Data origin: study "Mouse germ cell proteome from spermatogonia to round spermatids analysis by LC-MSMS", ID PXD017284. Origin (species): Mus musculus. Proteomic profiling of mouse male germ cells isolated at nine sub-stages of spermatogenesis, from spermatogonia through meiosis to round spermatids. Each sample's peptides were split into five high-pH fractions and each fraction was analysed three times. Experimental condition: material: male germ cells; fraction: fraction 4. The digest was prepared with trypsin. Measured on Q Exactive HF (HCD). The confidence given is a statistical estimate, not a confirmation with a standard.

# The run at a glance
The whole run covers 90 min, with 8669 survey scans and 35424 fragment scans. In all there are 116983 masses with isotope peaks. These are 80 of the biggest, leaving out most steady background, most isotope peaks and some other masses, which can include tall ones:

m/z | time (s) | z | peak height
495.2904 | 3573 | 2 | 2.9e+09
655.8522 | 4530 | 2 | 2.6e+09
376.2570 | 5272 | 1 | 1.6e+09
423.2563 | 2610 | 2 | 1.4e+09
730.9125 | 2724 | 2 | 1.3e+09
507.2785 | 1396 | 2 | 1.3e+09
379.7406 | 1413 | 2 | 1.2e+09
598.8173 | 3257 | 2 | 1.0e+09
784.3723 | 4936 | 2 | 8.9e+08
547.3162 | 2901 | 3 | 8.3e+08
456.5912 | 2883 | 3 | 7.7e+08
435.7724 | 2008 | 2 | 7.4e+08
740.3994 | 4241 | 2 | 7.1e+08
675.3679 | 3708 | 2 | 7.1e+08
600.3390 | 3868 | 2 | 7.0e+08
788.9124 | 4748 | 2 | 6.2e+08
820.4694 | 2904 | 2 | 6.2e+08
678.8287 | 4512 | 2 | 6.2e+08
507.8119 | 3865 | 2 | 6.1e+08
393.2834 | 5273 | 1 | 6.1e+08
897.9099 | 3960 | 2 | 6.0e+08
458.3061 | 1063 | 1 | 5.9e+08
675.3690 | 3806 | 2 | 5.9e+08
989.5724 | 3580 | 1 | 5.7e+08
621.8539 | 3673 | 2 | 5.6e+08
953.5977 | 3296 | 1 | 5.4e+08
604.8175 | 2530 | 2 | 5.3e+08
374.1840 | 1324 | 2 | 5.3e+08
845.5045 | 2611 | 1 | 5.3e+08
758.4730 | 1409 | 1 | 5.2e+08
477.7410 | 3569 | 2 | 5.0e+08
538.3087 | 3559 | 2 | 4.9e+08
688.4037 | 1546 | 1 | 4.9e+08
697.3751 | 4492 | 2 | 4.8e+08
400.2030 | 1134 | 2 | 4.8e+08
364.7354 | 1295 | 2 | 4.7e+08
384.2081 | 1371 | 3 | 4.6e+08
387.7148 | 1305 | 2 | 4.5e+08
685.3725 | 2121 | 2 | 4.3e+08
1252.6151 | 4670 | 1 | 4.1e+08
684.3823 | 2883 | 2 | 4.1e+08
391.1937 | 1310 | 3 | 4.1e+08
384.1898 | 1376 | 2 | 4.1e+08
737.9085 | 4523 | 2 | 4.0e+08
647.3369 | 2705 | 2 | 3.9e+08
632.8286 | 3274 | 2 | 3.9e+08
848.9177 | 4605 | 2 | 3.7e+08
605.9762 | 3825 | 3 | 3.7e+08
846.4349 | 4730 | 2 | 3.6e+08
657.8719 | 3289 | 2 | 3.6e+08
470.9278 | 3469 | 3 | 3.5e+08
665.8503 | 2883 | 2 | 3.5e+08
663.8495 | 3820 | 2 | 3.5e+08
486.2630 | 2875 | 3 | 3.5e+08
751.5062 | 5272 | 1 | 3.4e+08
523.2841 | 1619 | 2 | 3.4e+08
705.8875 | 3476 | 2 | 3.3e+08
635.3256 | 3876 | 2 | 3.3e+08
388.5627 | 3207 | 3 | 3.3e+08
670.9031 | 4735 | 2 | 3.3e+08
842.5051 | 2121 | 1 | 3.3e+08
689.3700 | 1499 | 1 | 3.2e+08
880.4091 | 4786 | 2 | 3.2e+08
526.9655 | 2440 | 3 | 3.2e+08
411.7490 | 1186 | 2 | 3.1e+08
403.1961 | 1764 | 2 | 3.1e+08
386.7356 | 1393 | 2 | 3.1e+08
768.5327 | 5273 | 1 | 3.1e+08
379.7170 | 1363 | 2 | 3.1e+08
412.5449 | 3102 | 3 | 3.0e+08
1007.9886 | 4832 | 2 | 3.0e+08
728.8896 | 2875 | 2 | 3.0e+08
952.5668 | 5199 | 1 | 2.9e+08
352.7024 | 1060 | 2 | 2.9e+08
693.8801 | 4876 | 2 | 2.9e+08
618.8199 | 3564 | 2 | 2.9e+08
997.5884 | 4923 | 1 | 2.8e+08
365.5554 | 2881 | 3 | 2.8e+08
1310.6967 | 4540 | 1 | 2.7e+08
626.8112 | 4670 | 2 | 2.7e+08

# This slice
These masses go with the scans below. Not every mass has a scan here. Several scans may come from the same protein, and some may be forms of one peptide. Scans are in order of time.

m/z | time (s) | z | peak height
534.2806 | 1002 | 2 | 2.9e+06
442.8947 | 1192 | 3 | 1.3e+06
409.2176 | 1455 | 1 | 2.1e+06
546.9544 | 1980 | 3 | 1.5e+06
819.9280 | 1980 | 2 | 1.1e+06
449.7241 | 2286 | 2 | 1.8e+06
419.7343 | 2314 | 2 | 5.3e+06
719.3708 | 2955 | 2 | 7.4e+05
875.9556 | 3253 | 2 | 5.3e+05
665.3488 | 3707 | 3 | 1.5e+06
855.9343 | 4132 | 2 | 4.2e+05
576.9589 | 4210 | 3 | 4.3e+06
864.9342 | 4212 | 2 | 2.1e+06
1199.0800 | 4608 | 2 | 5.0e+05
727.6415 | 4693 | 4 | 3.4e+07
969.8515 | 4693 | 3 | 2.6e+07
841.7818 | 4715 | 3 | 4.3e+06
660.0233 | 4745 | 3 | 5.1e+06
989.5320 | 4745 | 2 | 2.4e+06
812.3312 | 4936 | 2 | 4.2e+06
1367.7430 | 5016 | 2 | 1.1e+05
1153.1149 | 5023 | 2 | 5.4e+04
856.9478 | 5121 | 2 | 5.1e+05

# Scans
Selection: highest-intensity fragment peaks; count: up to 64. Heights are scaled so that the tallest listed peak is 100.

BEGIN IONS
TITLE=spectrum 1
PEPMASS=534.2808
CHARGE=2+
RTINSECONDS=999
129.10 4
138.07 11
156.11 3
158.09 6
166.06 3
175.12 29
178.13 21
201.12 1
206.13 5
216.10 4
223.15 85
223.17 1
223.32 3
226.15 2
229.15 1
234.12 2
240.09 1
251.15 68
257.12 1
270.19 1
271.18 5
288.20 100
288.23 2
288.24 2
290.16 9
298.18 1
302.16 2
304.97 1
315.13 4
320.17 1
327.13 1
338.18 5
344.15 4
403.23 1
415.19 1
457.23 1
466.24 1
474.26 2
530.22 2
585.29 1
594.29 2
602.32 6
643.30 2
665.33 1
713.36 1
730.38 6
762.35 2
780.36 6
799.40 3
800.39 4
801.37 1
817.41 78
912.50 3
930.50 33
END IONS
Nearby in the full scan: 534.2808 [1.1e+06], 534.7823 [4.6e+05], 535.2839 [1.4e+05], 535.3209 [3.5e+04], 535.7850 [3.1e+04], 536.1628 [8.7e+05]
Interpreted peaks: 288.20 -> y2; 223.15 -> a2; 817.41 -> y7; 251.15 -> b2; 930.50 -> y8; 175.12 -> y1; 780.36 -> b7; 730.38 -> y6; 602.32 -> y5; 158.09 -> y1-NH3; 271.18 -> y2-NH3; 338.18 -> b3; 315.13 -> QAD internal; 344.15 -> SQQ internal; 216.10 -> SQ internal; 800.39 -> y7-NH3; 799.40 -> y7-H2O; 912.50 -> y8-H2O; 762.35 -> b7-H2O; 474.26 -> y4; 594.29 -> b5; 466.24 -> b4; 403.23 -> y3; 201.12 -> LS internal; 320.17 -> b3-H2O; 457.23 -> y4-NH3; 585.29 -> y5-NH3; 713.36 -> y6-NH3; 257.12 -> QQ internal; 665.33 -> b6; 270.19 -> y2-H2O
Ranked matches:
1. HLSQQADLR: near certain
Source protein: Dolichyl-diphosphooligosaccharide--protein glycosyltransferase subunit 2 (Rpn2, Q9DBG6)

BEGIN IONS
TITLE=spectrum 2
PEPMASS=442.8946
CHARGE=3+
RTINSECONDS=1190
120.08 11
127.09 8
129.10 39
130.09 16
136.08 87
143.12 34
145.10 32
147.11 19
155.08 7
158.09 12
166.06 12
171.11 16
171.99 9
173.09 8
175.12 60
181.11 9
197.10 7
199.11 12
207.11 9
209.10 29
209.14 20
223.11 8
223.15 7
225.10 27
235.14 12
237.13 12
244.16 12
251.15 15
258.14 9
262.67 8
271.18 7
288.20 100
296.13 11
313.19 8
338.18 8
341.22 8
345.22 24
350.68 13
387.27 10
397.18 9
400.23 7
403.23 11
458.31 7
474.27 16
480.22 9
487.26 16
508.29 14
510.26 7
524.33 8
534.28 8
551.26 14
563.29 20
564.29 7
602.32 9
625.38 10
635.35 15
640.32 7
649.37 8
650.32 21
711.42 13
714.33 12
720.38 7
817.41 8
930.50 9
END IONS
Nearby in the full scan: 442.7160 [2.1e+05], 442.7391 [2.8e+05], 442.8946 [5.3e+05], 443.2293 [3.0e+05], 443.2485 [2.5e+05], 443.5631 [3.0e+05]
Compared with scan 1, this peptide measures about 259.11 Da heavier. Shared peaks include scan 1's y1, y2, y3, y4, y5, y7 and y8. Shifted by that mass: that scan's b2 to 510.26 (b5 here).
Interpreted peaks: 288.20 -> y2; 175.12 -> y1; 145.10 -> a2; 474.27 -> y4; 158.09 -> y1-NH3; 403.23 -> y3; 296.13 -> ASH internal; 602.32 -> y5; 930.50 -> y8; 397.18 -> b4; 817.41 -> y7; 338.18 -> SHL internal; 173.09 -> b2; 534.28 -> y9++; 510.26 -> b5; 271.18 -> y2-NH3; 155.08 -> b2-H2O
Ranked matches:
1. TASHLSQQADLR: near certain
Source protein: Dolichyl-diphosphooligosaccharide--protein glycosyltransferase subunit 2 (Rpn2, Q9DBG6)

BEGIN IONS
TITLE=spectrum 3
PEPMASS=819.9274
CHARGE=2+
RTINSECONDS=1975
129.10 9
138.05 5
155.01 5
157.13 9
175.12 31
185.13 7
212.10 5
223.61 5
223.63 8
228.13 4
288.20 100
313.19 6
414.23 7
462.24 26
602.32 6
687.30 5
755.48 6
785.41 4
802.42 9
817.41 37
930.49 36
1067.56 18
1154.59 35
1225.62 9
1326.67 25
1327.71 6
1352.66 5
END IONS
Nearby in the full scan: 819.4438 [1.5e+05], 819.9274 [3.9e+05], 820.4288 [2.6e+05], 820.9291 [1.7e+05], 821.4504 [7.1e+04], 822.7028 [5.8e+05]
Compared with scan 2, this peptide measures about 312.18 Da heavier. Shared peaks include that scan's y1, y2, y5, y7 and y8.
Interpreted peaks: 288.20 -> y2; 817.41 -> y7; 930.49 -> y8; 1154.59 -> y10; 175.12 -> y1; 1326.67 -> y12; 1067.56 -> y9; 1225.62 -> y11; 157.13 -> a2; 185.13 -> b2; 414.23 -> b4; 313.19 -> b3; 602.32 -> y5
Ranked matches:
1. ALQTASHLSQQADLR: near certain
Source protein: Dolichyl-diphosphooligosaccharide--protein glycosyltransferase subunit 2 (Rpn2, Q9DBG6)

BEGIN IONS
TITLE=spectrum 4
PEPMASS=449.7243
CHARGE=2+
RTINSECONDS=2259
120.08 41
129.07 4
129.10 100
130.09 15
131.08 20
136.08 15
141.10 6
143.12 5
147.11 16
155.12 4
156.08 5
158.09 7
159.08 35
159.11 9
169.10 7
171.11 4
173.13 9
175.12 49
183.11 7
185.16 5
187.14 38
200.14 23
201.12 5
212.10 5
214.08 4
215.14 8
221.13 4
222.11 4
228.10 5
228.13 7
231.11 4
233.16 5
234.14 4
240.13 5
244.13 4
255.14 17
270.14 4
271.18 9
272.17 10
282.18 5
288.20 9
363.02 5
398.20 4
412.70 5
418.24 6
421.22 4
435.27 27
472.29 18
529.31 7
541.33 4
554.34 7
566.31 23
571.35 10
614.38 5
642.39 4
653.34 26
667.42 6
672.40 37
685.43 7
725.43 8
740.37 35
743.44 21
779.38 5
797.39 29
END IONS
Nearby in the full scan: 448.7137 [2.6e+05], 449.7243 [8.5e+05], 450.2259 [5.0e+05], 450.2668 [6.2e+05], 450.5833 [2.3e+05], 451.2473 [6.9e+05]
Interpreted peaks: 175.12 -> y1; 120.08 -> Imm-F; 740.37 -> y6; 159.08 -> b2; 797.39 -> y7; 435.27 -> y3; 653.34 -> y5; 566.31 -> y4; 131.08 -> a2; 271.18 -> y2-NH3; 288.20 -> y2; 158.09 -> y1-NH3; 418.24 -> y3-NH3; 779.38 -> y7-H2O; 228.10 -> b3-H2O
Ranked matches:
1. TGSSMFIR: near certain
Source protein: Histone lysine demethylase PHF8 (Phf8, Q80TJ7)

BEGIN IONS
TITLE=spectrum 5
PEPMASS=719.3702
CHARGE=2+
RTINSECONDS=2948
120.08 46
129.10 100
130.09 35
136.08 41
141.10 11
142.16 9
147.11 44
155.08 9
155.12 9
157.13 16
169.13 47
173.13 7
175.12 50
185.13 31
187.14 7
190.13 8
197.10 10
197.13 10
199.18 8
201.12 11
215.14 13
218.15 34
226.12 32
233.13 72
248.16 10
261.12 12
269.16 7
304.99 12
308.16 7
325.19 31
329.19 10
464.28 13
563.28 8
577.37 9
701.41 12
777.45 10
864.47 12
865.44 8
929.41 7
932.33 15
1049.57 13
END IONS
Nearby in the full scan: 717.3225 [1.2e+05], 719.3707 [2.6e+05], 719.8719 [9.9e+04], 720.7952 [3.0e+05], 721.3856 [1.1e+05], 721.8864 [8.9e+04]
Interpreted peaks: 129.10 -> y1-H2O; 233.13 -> a2; 120.08 -> Imm-F; 147.11 -> y1; 130.09 -> y1-NH3; 218.15 -> y2; 325.19 -> b3-CH4SO; 464.28 -> y4; 1049.57 -> y10; 261.12 -> b2; 201.12 -> y2-NH3; 197.13 -> b2-CH4SO; 777.45 -> y7; 577.37 -> y5
Ranked matches:
1. M[Oxidation]LQGQSAELFVAK: near certain
Source protein: U3 small nucleolar RNA-associated protein 6 homolog (Utp6, Q8VCY6)

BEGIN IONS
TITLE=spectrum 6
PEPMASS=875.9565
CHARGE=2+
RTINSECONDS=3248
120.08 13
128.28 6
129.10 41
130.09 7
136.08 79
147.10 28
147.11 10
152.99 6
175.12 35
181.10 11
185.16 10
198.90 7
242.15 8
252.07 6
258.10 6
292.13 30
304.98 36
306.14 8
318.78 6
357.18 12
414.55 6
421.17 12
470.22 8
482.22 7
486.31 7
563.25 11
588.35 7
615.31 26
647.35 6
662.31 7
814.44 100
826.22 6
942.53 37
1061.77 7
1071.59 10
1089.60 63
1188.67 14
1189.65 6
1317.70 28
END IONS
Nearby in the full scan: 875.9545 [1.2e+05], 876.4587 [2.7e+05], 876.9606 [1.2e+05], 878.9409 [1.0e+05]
Interpreted peaks: 814.44 -> y7; 136.08 -> Imm-Y; 1089.60 -> y9; 942.53 -> y8; 175.12 -> y1; 292.13 -> YQ internal; 1317.70 -> y11; 1188.67 -> y10; 120.08 -> Imm-F; 357.18 -> QEV internal; 421.17 -> YQE internal; 563.25 -> b5; 1071.59 -> y9-H2O; 306.14 -> b3; 588.35 -> y5; 662.31 -> b6; 258.10 -> QE internal
Ranked matches:
1. AAYQEVFKPENVSLR: near certain
Source protein: Nonsense-mediated mRNA decay factor SMG5 (Smg5, Q6ZPY2)

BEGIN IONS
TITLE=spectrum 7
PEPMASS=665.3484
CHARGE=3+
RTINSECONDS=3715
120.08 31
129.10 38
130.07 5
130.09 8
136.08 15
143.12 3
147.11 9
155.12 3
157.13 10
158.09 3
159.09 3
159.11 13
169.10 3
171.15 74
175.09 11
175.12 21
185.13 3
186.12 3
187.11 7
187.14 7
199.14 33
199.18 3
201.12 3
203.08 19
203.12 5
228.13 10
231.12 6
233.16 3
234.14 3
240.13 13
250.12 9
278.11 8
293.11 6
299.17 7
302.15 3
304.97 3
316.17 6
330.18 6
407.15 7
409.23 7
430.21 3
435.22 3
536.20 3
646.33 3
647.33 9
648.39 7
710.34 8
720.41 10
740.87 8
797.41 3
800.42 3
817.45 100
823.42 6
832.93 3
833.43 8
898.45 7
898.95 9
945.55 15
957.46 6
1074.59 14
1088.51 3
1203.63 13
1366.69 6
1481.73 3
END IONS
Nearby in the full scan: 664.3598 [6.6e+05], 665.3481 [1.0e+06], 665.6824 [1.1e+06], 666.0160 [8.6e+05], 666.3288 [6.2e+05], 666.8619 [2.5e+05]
Interpreted peaks: 817.45 -> y7; 171.15 -> a2; 199.14 -> b2; 175.12 -> y1; 203.08 -> MA internal; 136.08 -> Imm-Y; 945.55 -> y8; 1074.59 -> y9; 1203.63 -> y10; 175.09 -> MA-CO internal; 157.13 -> AL-CO internal; 228.13 -> LN internal; 898.95 -> y15++ M+1; 250.12 -> NY-CO internal; 278.11 -> NY internal; 740.87 -> y12++; 407.15 -> NYE internal; 409.23 -> y7++; 299.17 -> ALN internal; 898.45 -> y15++; 231.12 -> VM internal; 316.17 -> MAL internal; 1366.69 -> y11; 293.11 -> YE internal; 330.18 -> b3; 203.12 -> VM-CO internal; 185.13 -> AL internal; 800.42 -> y7-NH3; 158.09 -> y1-NH3; 302.15 -> VMA internal; 430.21 -> MALN internal; 832.93 -> y14++; 797.41 -> y13++; 536.20 -> NYEE internal; 186.12 -> y3-H2O++
Ranked matches:
1. VVMALNYEEKPPYATLR: near certain
Source protein: Serine/threonine-protein kinase VRK3 (Vrk3, Q8K3G5)

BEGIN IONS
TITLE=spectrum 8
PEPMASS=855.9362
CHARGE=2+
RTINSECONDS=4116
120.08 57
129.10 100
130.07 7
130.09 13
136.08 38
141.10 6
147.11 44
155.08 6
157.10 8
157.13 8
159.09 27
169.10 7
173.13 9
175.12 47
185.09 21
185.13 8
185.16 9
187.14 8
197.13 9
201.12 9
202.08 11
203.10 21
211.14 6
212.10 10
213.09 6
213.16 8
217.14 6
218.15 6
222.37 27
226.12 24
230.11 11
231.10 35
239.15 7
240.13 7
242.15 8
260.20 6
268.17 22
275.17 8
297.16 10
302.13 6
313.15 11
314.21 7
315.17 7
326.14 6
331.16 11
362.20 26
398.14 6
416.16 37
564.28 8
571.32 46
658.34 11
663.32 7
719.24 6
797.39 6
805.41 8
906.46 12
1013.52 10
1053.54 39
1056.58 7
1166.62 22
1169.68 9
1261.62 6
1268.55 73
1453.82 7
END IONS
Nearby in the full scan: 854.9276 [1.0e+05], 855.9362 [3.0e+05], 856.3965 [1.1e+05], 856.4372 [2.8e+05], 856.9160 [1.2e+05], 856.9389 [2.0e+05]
Interpreted peaks: 129.10 -> y1-H2O; 120.08 -> Imm-F; 147.11 -> y1; 1053.54 -> y10; 231.10 -> b2; 362.20 -> y4; 1166.62 -> y11; 203.10 -> a2; 130.09 -> y1-NH3; 906.46 -> b8; 658.34 -> b6; 201.12 -> y2-NH3; 805.41 -> b7; 564.28 -> y6; 275.17 -> y3; 315.17 -> ADK internal; 213.09 -> b2-H2O; 218.15 -> y2; 302.13 -> b3
Ranked matches:
1. TEADKLFTQLAMSGAK: near certain
Source protein: R3H domain-containing protein 2 (R3hdm2, Q80TM6)

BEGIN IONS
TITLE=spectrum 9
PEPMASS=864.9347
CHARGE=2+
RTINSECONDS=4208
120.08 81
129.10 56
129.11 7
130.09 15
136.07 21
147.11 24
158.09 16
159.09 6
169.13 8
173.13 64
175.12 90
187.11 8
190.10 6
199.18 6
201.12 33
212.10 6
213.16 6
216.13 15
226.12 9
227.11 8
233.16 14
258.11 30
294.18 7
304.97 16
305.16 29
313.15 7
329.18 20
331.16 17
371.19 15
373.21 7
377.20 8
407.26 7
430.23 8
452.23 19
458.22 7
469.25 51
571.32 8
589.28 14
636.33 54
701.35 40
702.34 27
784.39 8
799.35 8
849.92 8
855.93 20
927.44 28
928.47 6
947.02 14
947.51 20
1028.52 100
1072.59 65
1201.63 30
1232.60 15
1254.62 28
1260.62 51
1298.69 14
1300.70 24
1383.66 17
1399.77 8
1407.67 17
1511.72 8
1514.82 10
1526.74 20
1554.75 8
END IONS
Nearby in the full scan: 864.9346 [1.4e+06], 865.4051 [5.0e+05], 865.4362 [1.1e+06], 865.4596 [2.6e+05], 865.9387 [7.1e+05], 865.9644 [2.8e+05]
Interpreted peaks: 1028.52 -> y8; 175.12 -> y1; 120.08 -> Imm-F; 173.13 -> a2; 636.33 -> y10++; 469.25 -> y3; 1260.62 -> b11; 701.35 -> b6; 201.12 -> b2; 258.11 -> QE internal; 305.16 -> y2-NH3; 1254.62 -> y10-NH3; 329.18 -> b3; 855.93 -> p-H2O++; 452.23 -> y3-NH3; 1383.66 -> y11-NH3; 158.09 -> y1-NH3; 371.19 -> LQE internal; 430.23 -> a4; 187.11 -> SV internal; 1511.72 -> y12-NH3; 1554.75 -> b13; 784.39 -> y6; 129.11 -> Imm-R; 458.22 -> b4
Ranked matches:
1. SLQESRPFSVEFFR: near certain
Source protein: U3 small nucleolar RNA-associated protein 6 homolog (Utp6, Q8VCY6)

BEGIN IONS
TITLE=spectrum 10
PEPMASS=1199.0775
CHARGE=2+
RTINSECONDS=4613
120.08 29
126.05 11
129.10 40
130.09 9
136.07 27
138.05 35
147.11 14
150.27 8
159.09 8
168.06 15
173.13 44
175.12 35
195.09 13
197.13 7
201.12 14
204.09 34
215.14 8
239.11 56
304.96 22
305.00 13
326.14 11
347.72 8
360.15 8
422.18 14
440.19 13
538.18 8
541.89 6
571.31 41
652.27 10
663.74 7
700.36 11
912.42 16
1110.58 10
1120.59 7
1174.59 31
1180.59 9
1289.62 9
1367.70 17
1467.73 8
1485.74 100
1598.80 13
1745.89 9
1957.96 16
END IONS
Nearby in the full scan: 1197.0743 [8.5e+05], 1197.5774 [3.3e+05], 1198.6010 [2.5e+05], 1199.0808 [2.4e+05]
Interpreted peaks: 1485.74 -> y13; 239.11 -> b2; 175.12 -> y1; 1174.59 -> y10; 120.08 -> Imm-F; 912.42 -> b8; 1957.96 -> y17; 422.18 -> b4-H2O; 1598.80 -> y14; 440.19 -> b4; 326.14 -> b3; 652.27 -> b6; 1745.89 -> y15; 1289.62 -> y11; 1467.73 -> y13-H2O; 360.15 -> PDF internal
Ranked matches:
1. THSNPDFLPVDNC[Carbamidomethyl]LQSVLGQR: very likely
Source protein: Striatin-interacting protein 1 (Strip1, Q8C079)

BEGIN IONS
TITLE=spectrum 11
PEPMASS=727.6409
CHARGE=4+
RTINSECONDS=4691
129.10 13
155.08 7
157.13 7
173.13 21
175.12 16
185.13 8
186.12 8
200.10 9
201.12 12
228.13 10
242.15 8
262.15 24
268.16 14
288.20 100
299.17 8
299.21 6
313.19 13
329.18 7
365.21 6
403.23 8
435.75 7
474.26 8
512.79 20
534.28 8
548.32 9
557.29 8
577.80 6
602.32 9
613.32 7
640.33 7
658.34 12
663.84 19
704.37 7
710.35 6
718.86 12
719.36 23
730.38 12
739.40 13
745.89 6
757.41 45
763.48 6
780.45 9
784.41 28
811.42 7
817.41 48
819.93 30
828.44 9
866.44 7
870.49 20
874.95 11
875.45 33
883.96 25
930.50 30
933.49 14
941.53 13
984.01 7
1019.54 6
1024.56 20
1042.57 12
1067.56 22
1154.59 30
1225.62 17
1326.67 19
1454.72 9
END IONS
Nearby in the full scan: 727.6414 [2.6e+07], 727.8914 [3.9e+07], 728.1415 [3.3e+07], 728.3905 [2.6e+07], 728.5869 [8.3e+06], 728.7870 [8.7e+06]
Relative to scan 3, the neutral mass is about 1268.69 Da heavier. The peaks in common include scan 3's y2, y5, y7, y8, y9, y10, y11 and y12.
Interpreted peaks: 288.20 -> y2; 817.41 -> y7; 757.41 -> b7; 875.45 -> y16-NH3++; 1154.59 -> y10; 930.50 -> y8; 819.93 -> y15++; 784.41 -> y14++; 883.96 -> y16++; 719.36 -> y13-NH3++; 1067.56 -> y9; 173.13 -> TV-CO internal; 870.49 -> b8; 512.79 -> b10-H2O++; 1024.56 -> b10-H2O; 663.84 -> y12++; 1326.67 -> y12; 1225.62 -> y11; 175.12 -> y1; 933.49 -> y17++; 739.40 -> b7-H2O; 941.53 -> b9; 313.19 -> QAL internal; 718.86 -> y13-H2O++; 201.12 -> TV internal; 658.34 -> b6; 730.38 -> y6; 1042.57 -> b10; 874.95 -> y16-H2O++; 228.13 -> VQ internal; 602.32 -> y5; 200.10 -> QA internal; 1454.72 -> y13; 403.23 -> y3; 474.26 -> y4; 299.17 -> VQA internal; 534.28 -> y9++; 242.15 -> LQ internal; 557.29 -> b5; 185.13 -> LA internal; 186.12 -> GK internal; 613.32 -> y11++; 984.01 -> y18++; 157.13 -> LA-CO internal; 435.75 -> b8++; 640.33 -> b6-H2O; 329.18 -> TVQ internal; 299.21 -> b3; 577.80 -> y10++; 1019.54 -> y19++
Ranked matches:
1. LGKEETVLATVQALQTASHLSQQADLR: near certain
Source protein: Dolichyl-diphosphooligosaccharide--protein glycosyltransferase subunit 2 (Rpn2, Q9DBG6)

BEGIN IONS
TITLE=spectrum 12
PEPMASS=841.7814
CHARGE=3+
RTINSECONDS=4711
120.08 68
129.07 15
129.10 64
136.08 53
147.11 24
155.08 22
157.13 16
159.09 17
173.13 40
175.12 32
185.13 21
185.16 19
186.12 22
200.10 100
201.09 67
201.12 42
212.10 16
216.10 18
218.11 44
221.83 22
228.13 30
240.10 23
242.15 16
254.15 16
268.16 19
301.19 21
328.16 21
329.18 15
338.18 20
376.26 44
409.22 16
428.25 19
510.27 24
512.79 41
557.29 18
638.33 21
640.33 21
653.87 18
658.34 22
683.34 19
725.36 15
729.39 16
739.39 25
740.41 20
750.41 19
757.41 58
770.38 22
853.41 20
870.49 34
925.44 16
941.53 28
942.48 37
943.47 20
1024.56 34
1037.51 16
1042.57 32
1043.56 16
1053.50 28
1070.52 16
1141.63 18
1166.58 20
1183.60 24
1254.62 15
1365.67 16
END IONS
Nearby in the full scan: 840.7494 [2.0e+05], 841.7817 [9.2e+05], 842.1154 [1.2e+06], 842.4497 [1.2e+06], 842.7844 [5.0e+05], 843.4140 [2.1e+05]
Against scan 11, the neutral mass is about 384.21 Da lighter. Shared peaks include that scan's b5, b6, b7, b8, b9 and b10. Moved by the same mass: that scan's y5 to 218.11 (y2 here), y9 to 683.34 (y6 here), y10 to 770.38 (y7 here), y12 to 942.48 (y9 here), y13 to 1070.52 (y10 here).
Interpreted peaks: 200.10 -> y2-H2O; 201.09 -> y2-NH3; 757.41 -> b7; 218.11 -> y2; 512.79 -> b10-H2O++; 942.48 -> y9; 870.49 -> b8; 1024.56 -> b10-H2O; 1042.57 -> b10; 1053.50 -> y10-NH3; 941.53 -> b9; 739.39 -> b7-H2O; 1183.60 -> y11; 658.34 -> b6; 770.38 -> y7; 328.16 -> y3-H2O; 640.33 -> b6-H2O; 1166.58 -> y11-NH3; 338.18 -> SHL internal; 428.25 -> b4; 683.34 -> y6; 557.29 -> b5; 1141.63 -> b11; 409.22 -> ASHL internal; 1070.52 -> y10; 925.44 -> y9-NH3; 1365.67 -> y13-NH3; 1254.62 -> y12; 329.18 -> TVQ internal
Ranked matches:
1. LGKEETVLATVQALQTASHLSQQA: near certain
Source protein: Dolichyl-diphosphooligosaccharide--protein glycosyltransferase subunit 2 (Rpn2, Q9DBG6)

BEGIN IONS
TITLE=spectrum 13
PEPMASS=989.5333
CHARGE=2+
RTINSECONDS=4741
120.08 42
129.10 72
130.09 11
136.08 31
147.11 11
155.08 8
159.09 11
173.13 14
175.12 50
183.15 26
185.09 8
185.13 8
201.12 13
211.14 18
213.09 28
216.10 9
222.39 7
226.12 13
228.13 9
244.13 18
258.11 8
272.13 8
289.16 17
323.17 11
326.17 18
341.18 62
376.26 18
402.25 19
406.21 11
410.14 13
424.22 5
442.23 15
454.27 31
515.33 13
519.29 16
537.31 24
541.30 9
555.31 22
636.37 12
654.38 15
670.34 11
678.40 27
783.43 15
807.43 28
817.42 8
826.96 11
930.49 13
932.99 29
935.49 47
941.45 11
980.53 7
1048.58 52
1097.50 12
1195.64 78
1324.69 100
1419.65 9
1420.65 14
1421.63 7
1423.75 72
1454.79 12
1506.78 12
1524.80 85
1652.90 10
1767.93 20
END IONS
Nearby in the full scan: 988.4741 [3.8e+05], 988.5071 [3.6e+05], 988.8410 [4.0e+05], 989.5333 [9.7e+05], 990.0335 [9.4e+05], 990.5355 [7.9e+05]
Interpreted peaks: 1324.69 -> y10; 1524.80 -> y12; 1195.64 -> y9; 1423.75 -> y11; 341.18 -> PDK internal; 1048.58 -> y8; 175.12 -> y1; 935.49 -> y7; 120.08 -> Imm-F; 454.27 -> b4; 136.08 -> Imm-Y; 932.99 -> y15++; 807.43 -> y6; 213.09 -> PD internal; 678.40 -> y5; 183.15 -> a2; 537.31 -> b5-H2O; 555.31 -> b5; 1767.93 -> y14; 402.25 -> y3; 326.17 -> b3; 244.13 -> DK internal; 211.14 -> b2; 289.16 -> y2; 654.38 -> b6; 442.23 -> PDKT internal; 783.43 -> b7; 173.13 -> TV-CO internal; 930.49 -> b8; 201.12 -> TV internal; 515.33 -> y4; 636.37 -> b6-H2O; 1506.78 -> y12-H2O; 670.34 -> PDKTVE internal; 826.96 -> y13++; 1652.90 -> y13; 228.13 -> IN internal; 541.30 -> PDKTV internal; 272.13 -> y2-NH3; 185.09 -> PD-CO internal; 258.11 -> QE internal; 980.53 -> p-H2O++
Ranked matches:
1. LPDKTVEFLQEYIINR: near certain
Source protein: A-kinase anchor protein 8 (Akap8, Q9DBR0)

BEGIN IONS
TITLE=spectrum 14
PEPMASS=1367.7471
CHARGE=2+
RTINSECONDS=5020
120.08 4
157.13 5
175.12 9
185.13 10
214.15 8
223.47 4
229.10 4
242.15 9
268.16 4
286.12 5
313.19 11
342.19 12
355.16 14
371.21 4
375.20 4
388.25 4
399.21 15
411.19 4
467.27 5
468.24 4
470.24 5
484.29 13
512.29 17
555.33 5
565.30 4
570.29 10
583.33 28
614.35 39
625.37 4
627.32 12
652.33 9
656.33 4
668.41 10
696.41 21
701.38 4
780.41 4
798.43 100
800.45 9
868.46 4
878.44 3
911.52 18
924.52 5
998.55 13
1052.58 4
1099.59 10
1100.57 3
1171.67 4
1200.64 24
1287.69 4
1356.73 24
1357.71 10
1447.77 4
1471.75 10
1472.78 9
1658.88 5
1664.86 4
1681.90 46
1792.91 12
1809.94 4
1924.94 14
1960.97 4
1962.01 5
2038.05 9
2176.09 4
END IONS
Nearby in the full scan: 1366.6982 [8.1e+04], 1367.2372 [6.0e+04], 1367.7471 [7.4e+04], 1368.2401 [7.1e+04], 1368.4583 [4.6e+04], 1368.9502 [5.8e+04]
Interpreted peaks: 798.43 -> y7; 1681.90 -> y16; 614.35 -> y5; 583.33 -> b6; 1200.64 -> y11; 1356.73 -> y13; 696.41 -> b7; 911.52 -> y8; 399.21 -> LGPM internal; 355.16 -> PEQ internal; 998.55 -> y9; 1792.91 -> y17-NH3; 342.19 -> PML internal; 185.13 -> b2; 668.41 -> a7; 1471.75 -> y14; 570.29 -> PMLLD internal; 1099.59 -> y10; 652.33 -> PSPEQL internal; 242.15 -> QL internal; 2038.05 -> y19; 214.15 -> QL-CO internal; 157.13 -> a2; 286.12 -> GPM internal; 555.33 -> a6; 924.52 -> b9; 701.38 -> y6; 780.41 -> y7-H2O; 388.25 -> y3; 268.16 -> LGP internal; 1809.94 -> y17; 229.10 -> PM internal; 1052.58 -> b10; 1664.86 -> y16-NH3; 468.24 -> PEQL internal
Ranked matches:
1. AILGPMLLDQPLDGVTTSLPSPEQLK isolated at M+1: very likely
Source protein: 1-phosphatidylinositol 4,5-bisphosphate phosphodiesterase delta-1 (Plcd1, Q8R3B1)

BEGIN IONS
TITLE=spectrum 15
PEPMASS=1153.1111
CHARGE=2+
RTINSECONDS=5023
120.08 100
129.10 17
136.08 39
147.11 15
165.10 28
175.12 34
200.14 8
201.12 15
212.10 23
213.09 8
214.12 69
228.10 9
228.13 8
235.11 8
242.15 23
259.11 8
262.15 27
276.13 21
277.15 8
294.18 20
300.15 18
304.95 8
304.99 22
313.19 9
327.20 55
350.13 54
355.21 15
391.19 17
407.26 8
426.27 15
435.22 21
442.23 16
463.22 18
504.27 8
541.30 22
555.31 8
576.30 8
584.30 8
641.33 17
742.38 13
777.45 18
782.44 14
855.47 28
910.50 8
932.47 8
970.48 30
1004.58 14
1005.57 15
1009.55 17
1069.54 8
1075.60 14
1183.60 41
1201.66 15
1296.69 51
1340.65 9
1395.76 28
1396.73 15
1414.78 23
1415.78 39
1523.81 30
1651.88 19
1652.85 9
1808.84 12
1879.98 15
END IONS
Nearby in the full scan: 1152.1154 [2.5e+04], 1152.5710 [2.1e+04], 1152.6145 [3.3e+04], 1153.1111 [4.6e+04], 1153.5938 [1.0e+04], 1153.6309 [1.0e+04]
Interpreted peaks: 214.12 -> b2; 327.20 -> b3; 1296.69 -> y11; 1183.60 -> y10; 175.12 -> y1; 1523.81 -> y13; 970.48 -> y8; 1395.76 -> y12; 855.47 -> y7; 262.15 -> y2; 242.15 -> LQ internal; 541.30 -> b5; 1651.88 -> y14; 641.33 -> y5; 391.19 -> y3; 1009.55 -> b9; 442.23 -> NIVD internal; 1879.98 -> y16; 426.27 -> b4; 782.44 -> b7; 742.38 -> y6; 1069.54 -> y9; 200.14 -> NI-CO internal; 228.13 -> NI internal; 910.50 -> b8; 504.27 -> y4
Ranked matches:
1. VNIVDLQQVINVDLTHIESR: very likely
Source protein: E3 UFM1-protein ligase 1 (Ufl1, Q8CCJ3)

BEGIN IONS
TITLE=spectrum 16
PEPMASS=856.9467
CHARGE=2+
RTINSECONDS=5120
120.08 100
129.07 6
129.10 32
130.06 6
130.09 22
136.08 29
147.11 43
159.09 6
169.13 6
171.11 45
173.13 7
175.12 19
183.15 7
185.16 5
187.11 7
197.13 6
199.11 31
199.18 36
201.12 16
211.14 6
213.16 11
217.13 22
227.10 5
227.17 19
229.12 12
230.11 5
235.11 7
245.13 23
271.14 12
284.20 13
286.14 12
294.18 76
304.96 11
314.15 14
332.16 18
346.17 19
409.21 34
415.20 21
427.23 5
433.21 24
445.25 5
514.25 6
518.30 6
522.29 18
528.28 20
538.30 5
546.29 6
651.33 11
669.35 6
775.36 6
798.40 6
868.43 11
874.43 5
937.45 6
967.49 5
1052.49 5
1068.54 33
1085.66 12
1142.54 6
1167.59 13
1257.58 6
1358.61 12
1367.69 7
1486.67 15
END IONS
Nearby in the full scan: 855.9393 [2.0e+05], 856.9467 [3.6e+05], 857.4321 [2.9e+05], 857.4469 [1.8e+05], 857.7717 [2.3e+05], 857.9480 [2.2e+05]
Interpreted peaks: 120.08 -> Imm-F; 294.18 -> y2; 171.11 -> a2; 147.11 -> y1; 409.21 -> y3; 1068.54 -> y9; 129.10 -> y1-H2O; 199.11 -> b2; 433.21 -> b4; 245.13 -> PF internal; 217.13 -> PF-CO internal; 130.09 -> y1-NH3; 415.20 -> b4-H2O; 528.28 -> b5-H2O; 346.17 -> b3; 332.16 -> PFS internal; 522.29 -> y4; 201.12 -> SL internal; 314.15 -> PFS-H2O internal; 229.12 -> LN[Deamidated] internal; 271.14 -> VGN internal; 213.16 -> LV internal; 651.33 -> y5; 235.11 -> FS internal; 173.13 -> SL-CO internal; 798.40 -> y6; 546.29 -> b5; 518.30 -> a5; 445.25 -> PFSL internal; 185.16 -> LV-CO internal
Ranked matches:
1. TPFSLVGNVFELN[Deamidated]FK: near certain
Source protein: Dolichyl-diphosphooligosaccharide--protein glycosyltransferase subunit 2 (Rpn2, Q9DBG6)

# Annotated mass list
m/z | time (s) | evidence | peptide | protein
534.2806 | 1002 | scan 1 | HLSQQADLR | Rpn2
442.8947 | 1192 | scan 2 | TASHLSQQADLR | Rpn2
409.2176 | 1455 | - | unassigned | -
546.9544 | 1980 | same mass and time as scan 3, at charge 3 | ALQTASHLSQQADLR | Rpn2
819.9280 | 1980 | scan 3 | ALQTASHLSQQADLR | Rpn2
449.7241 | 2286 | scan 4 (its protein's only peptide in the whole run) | TGSSMFIR | Phf8 (rests on one peptide)
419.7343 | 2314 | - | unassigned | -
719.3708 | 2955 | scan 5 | M[Oxidation]LQGQSAELFVAK | Utp6
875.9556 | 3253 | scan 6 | AAYQEVFKPENVSLR | Smg5
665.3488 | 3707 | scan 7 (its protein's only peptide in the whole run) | VVMALNYEEKPPYATLR | Vrk3 (rests on one peptide)
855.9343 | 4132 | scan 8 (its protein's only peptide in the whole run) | TEADKLFTQLAMSGAK | R3hdm2 (rests on one peptide)
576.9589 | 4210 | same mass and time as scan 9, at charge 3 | SLQESRPFSVEFFR | Utp6
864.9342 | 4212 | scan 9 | SLQESRPFSVEFFR | Utp6
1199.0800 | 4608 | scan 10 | THSNPDFLPVDNC[Carbamidomethyl]LQSVLGQR | Strip1
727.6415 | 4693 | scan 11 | LGKEETVLATVQALQTASHLSQQADLR | Rpn2
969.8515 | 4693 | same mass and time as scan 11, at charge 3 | LGKEETVLATVQALQTASHLSQQADLR | Rpn2
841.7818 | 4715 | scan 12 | LGKEETVLATVQALQTASHLSQQA | Rpn2
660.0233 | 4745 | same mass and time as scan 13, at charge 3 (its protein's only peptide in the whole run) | LPDKTVEFLQEYIINR | Akap8 (rests on one peptide)
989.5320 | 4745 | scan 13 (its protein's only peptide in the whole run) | LPDKTVEFLQEYIINR | Akap8 (rests on one peptide)
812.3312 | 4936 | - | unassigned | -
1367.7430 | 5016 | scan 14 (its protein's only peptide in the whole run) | AILGPMLLDQPLDGVTTSLPSPEQLK isolated at M+1 | Plcd1 (rests on one peptide)
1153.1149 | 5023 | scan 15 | VNIVDLQQVINVDLTHIESR | Ufl1
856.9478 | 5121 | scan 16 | TPFSLVGNVFELN[Deamidated]FK | Rpn2

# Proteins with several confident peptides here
- Scans 1, 2, 3, 11, 12 and 16: 6 peptides of Dolichyl-diphosphooligosaccharide--protein glycosyltransferase subunit 2 (Rpn2, Q9DBG6). These scans cover residues 152-178 and 323-337 of its 631 residues.
- Scans 5 and 9: 2 peptides of U3 small nucleolar RNA-associated protein 6 homolog (Utp6, Q8VCY6). These scans cover residues 500-513 and 577-589 of its 597 residues.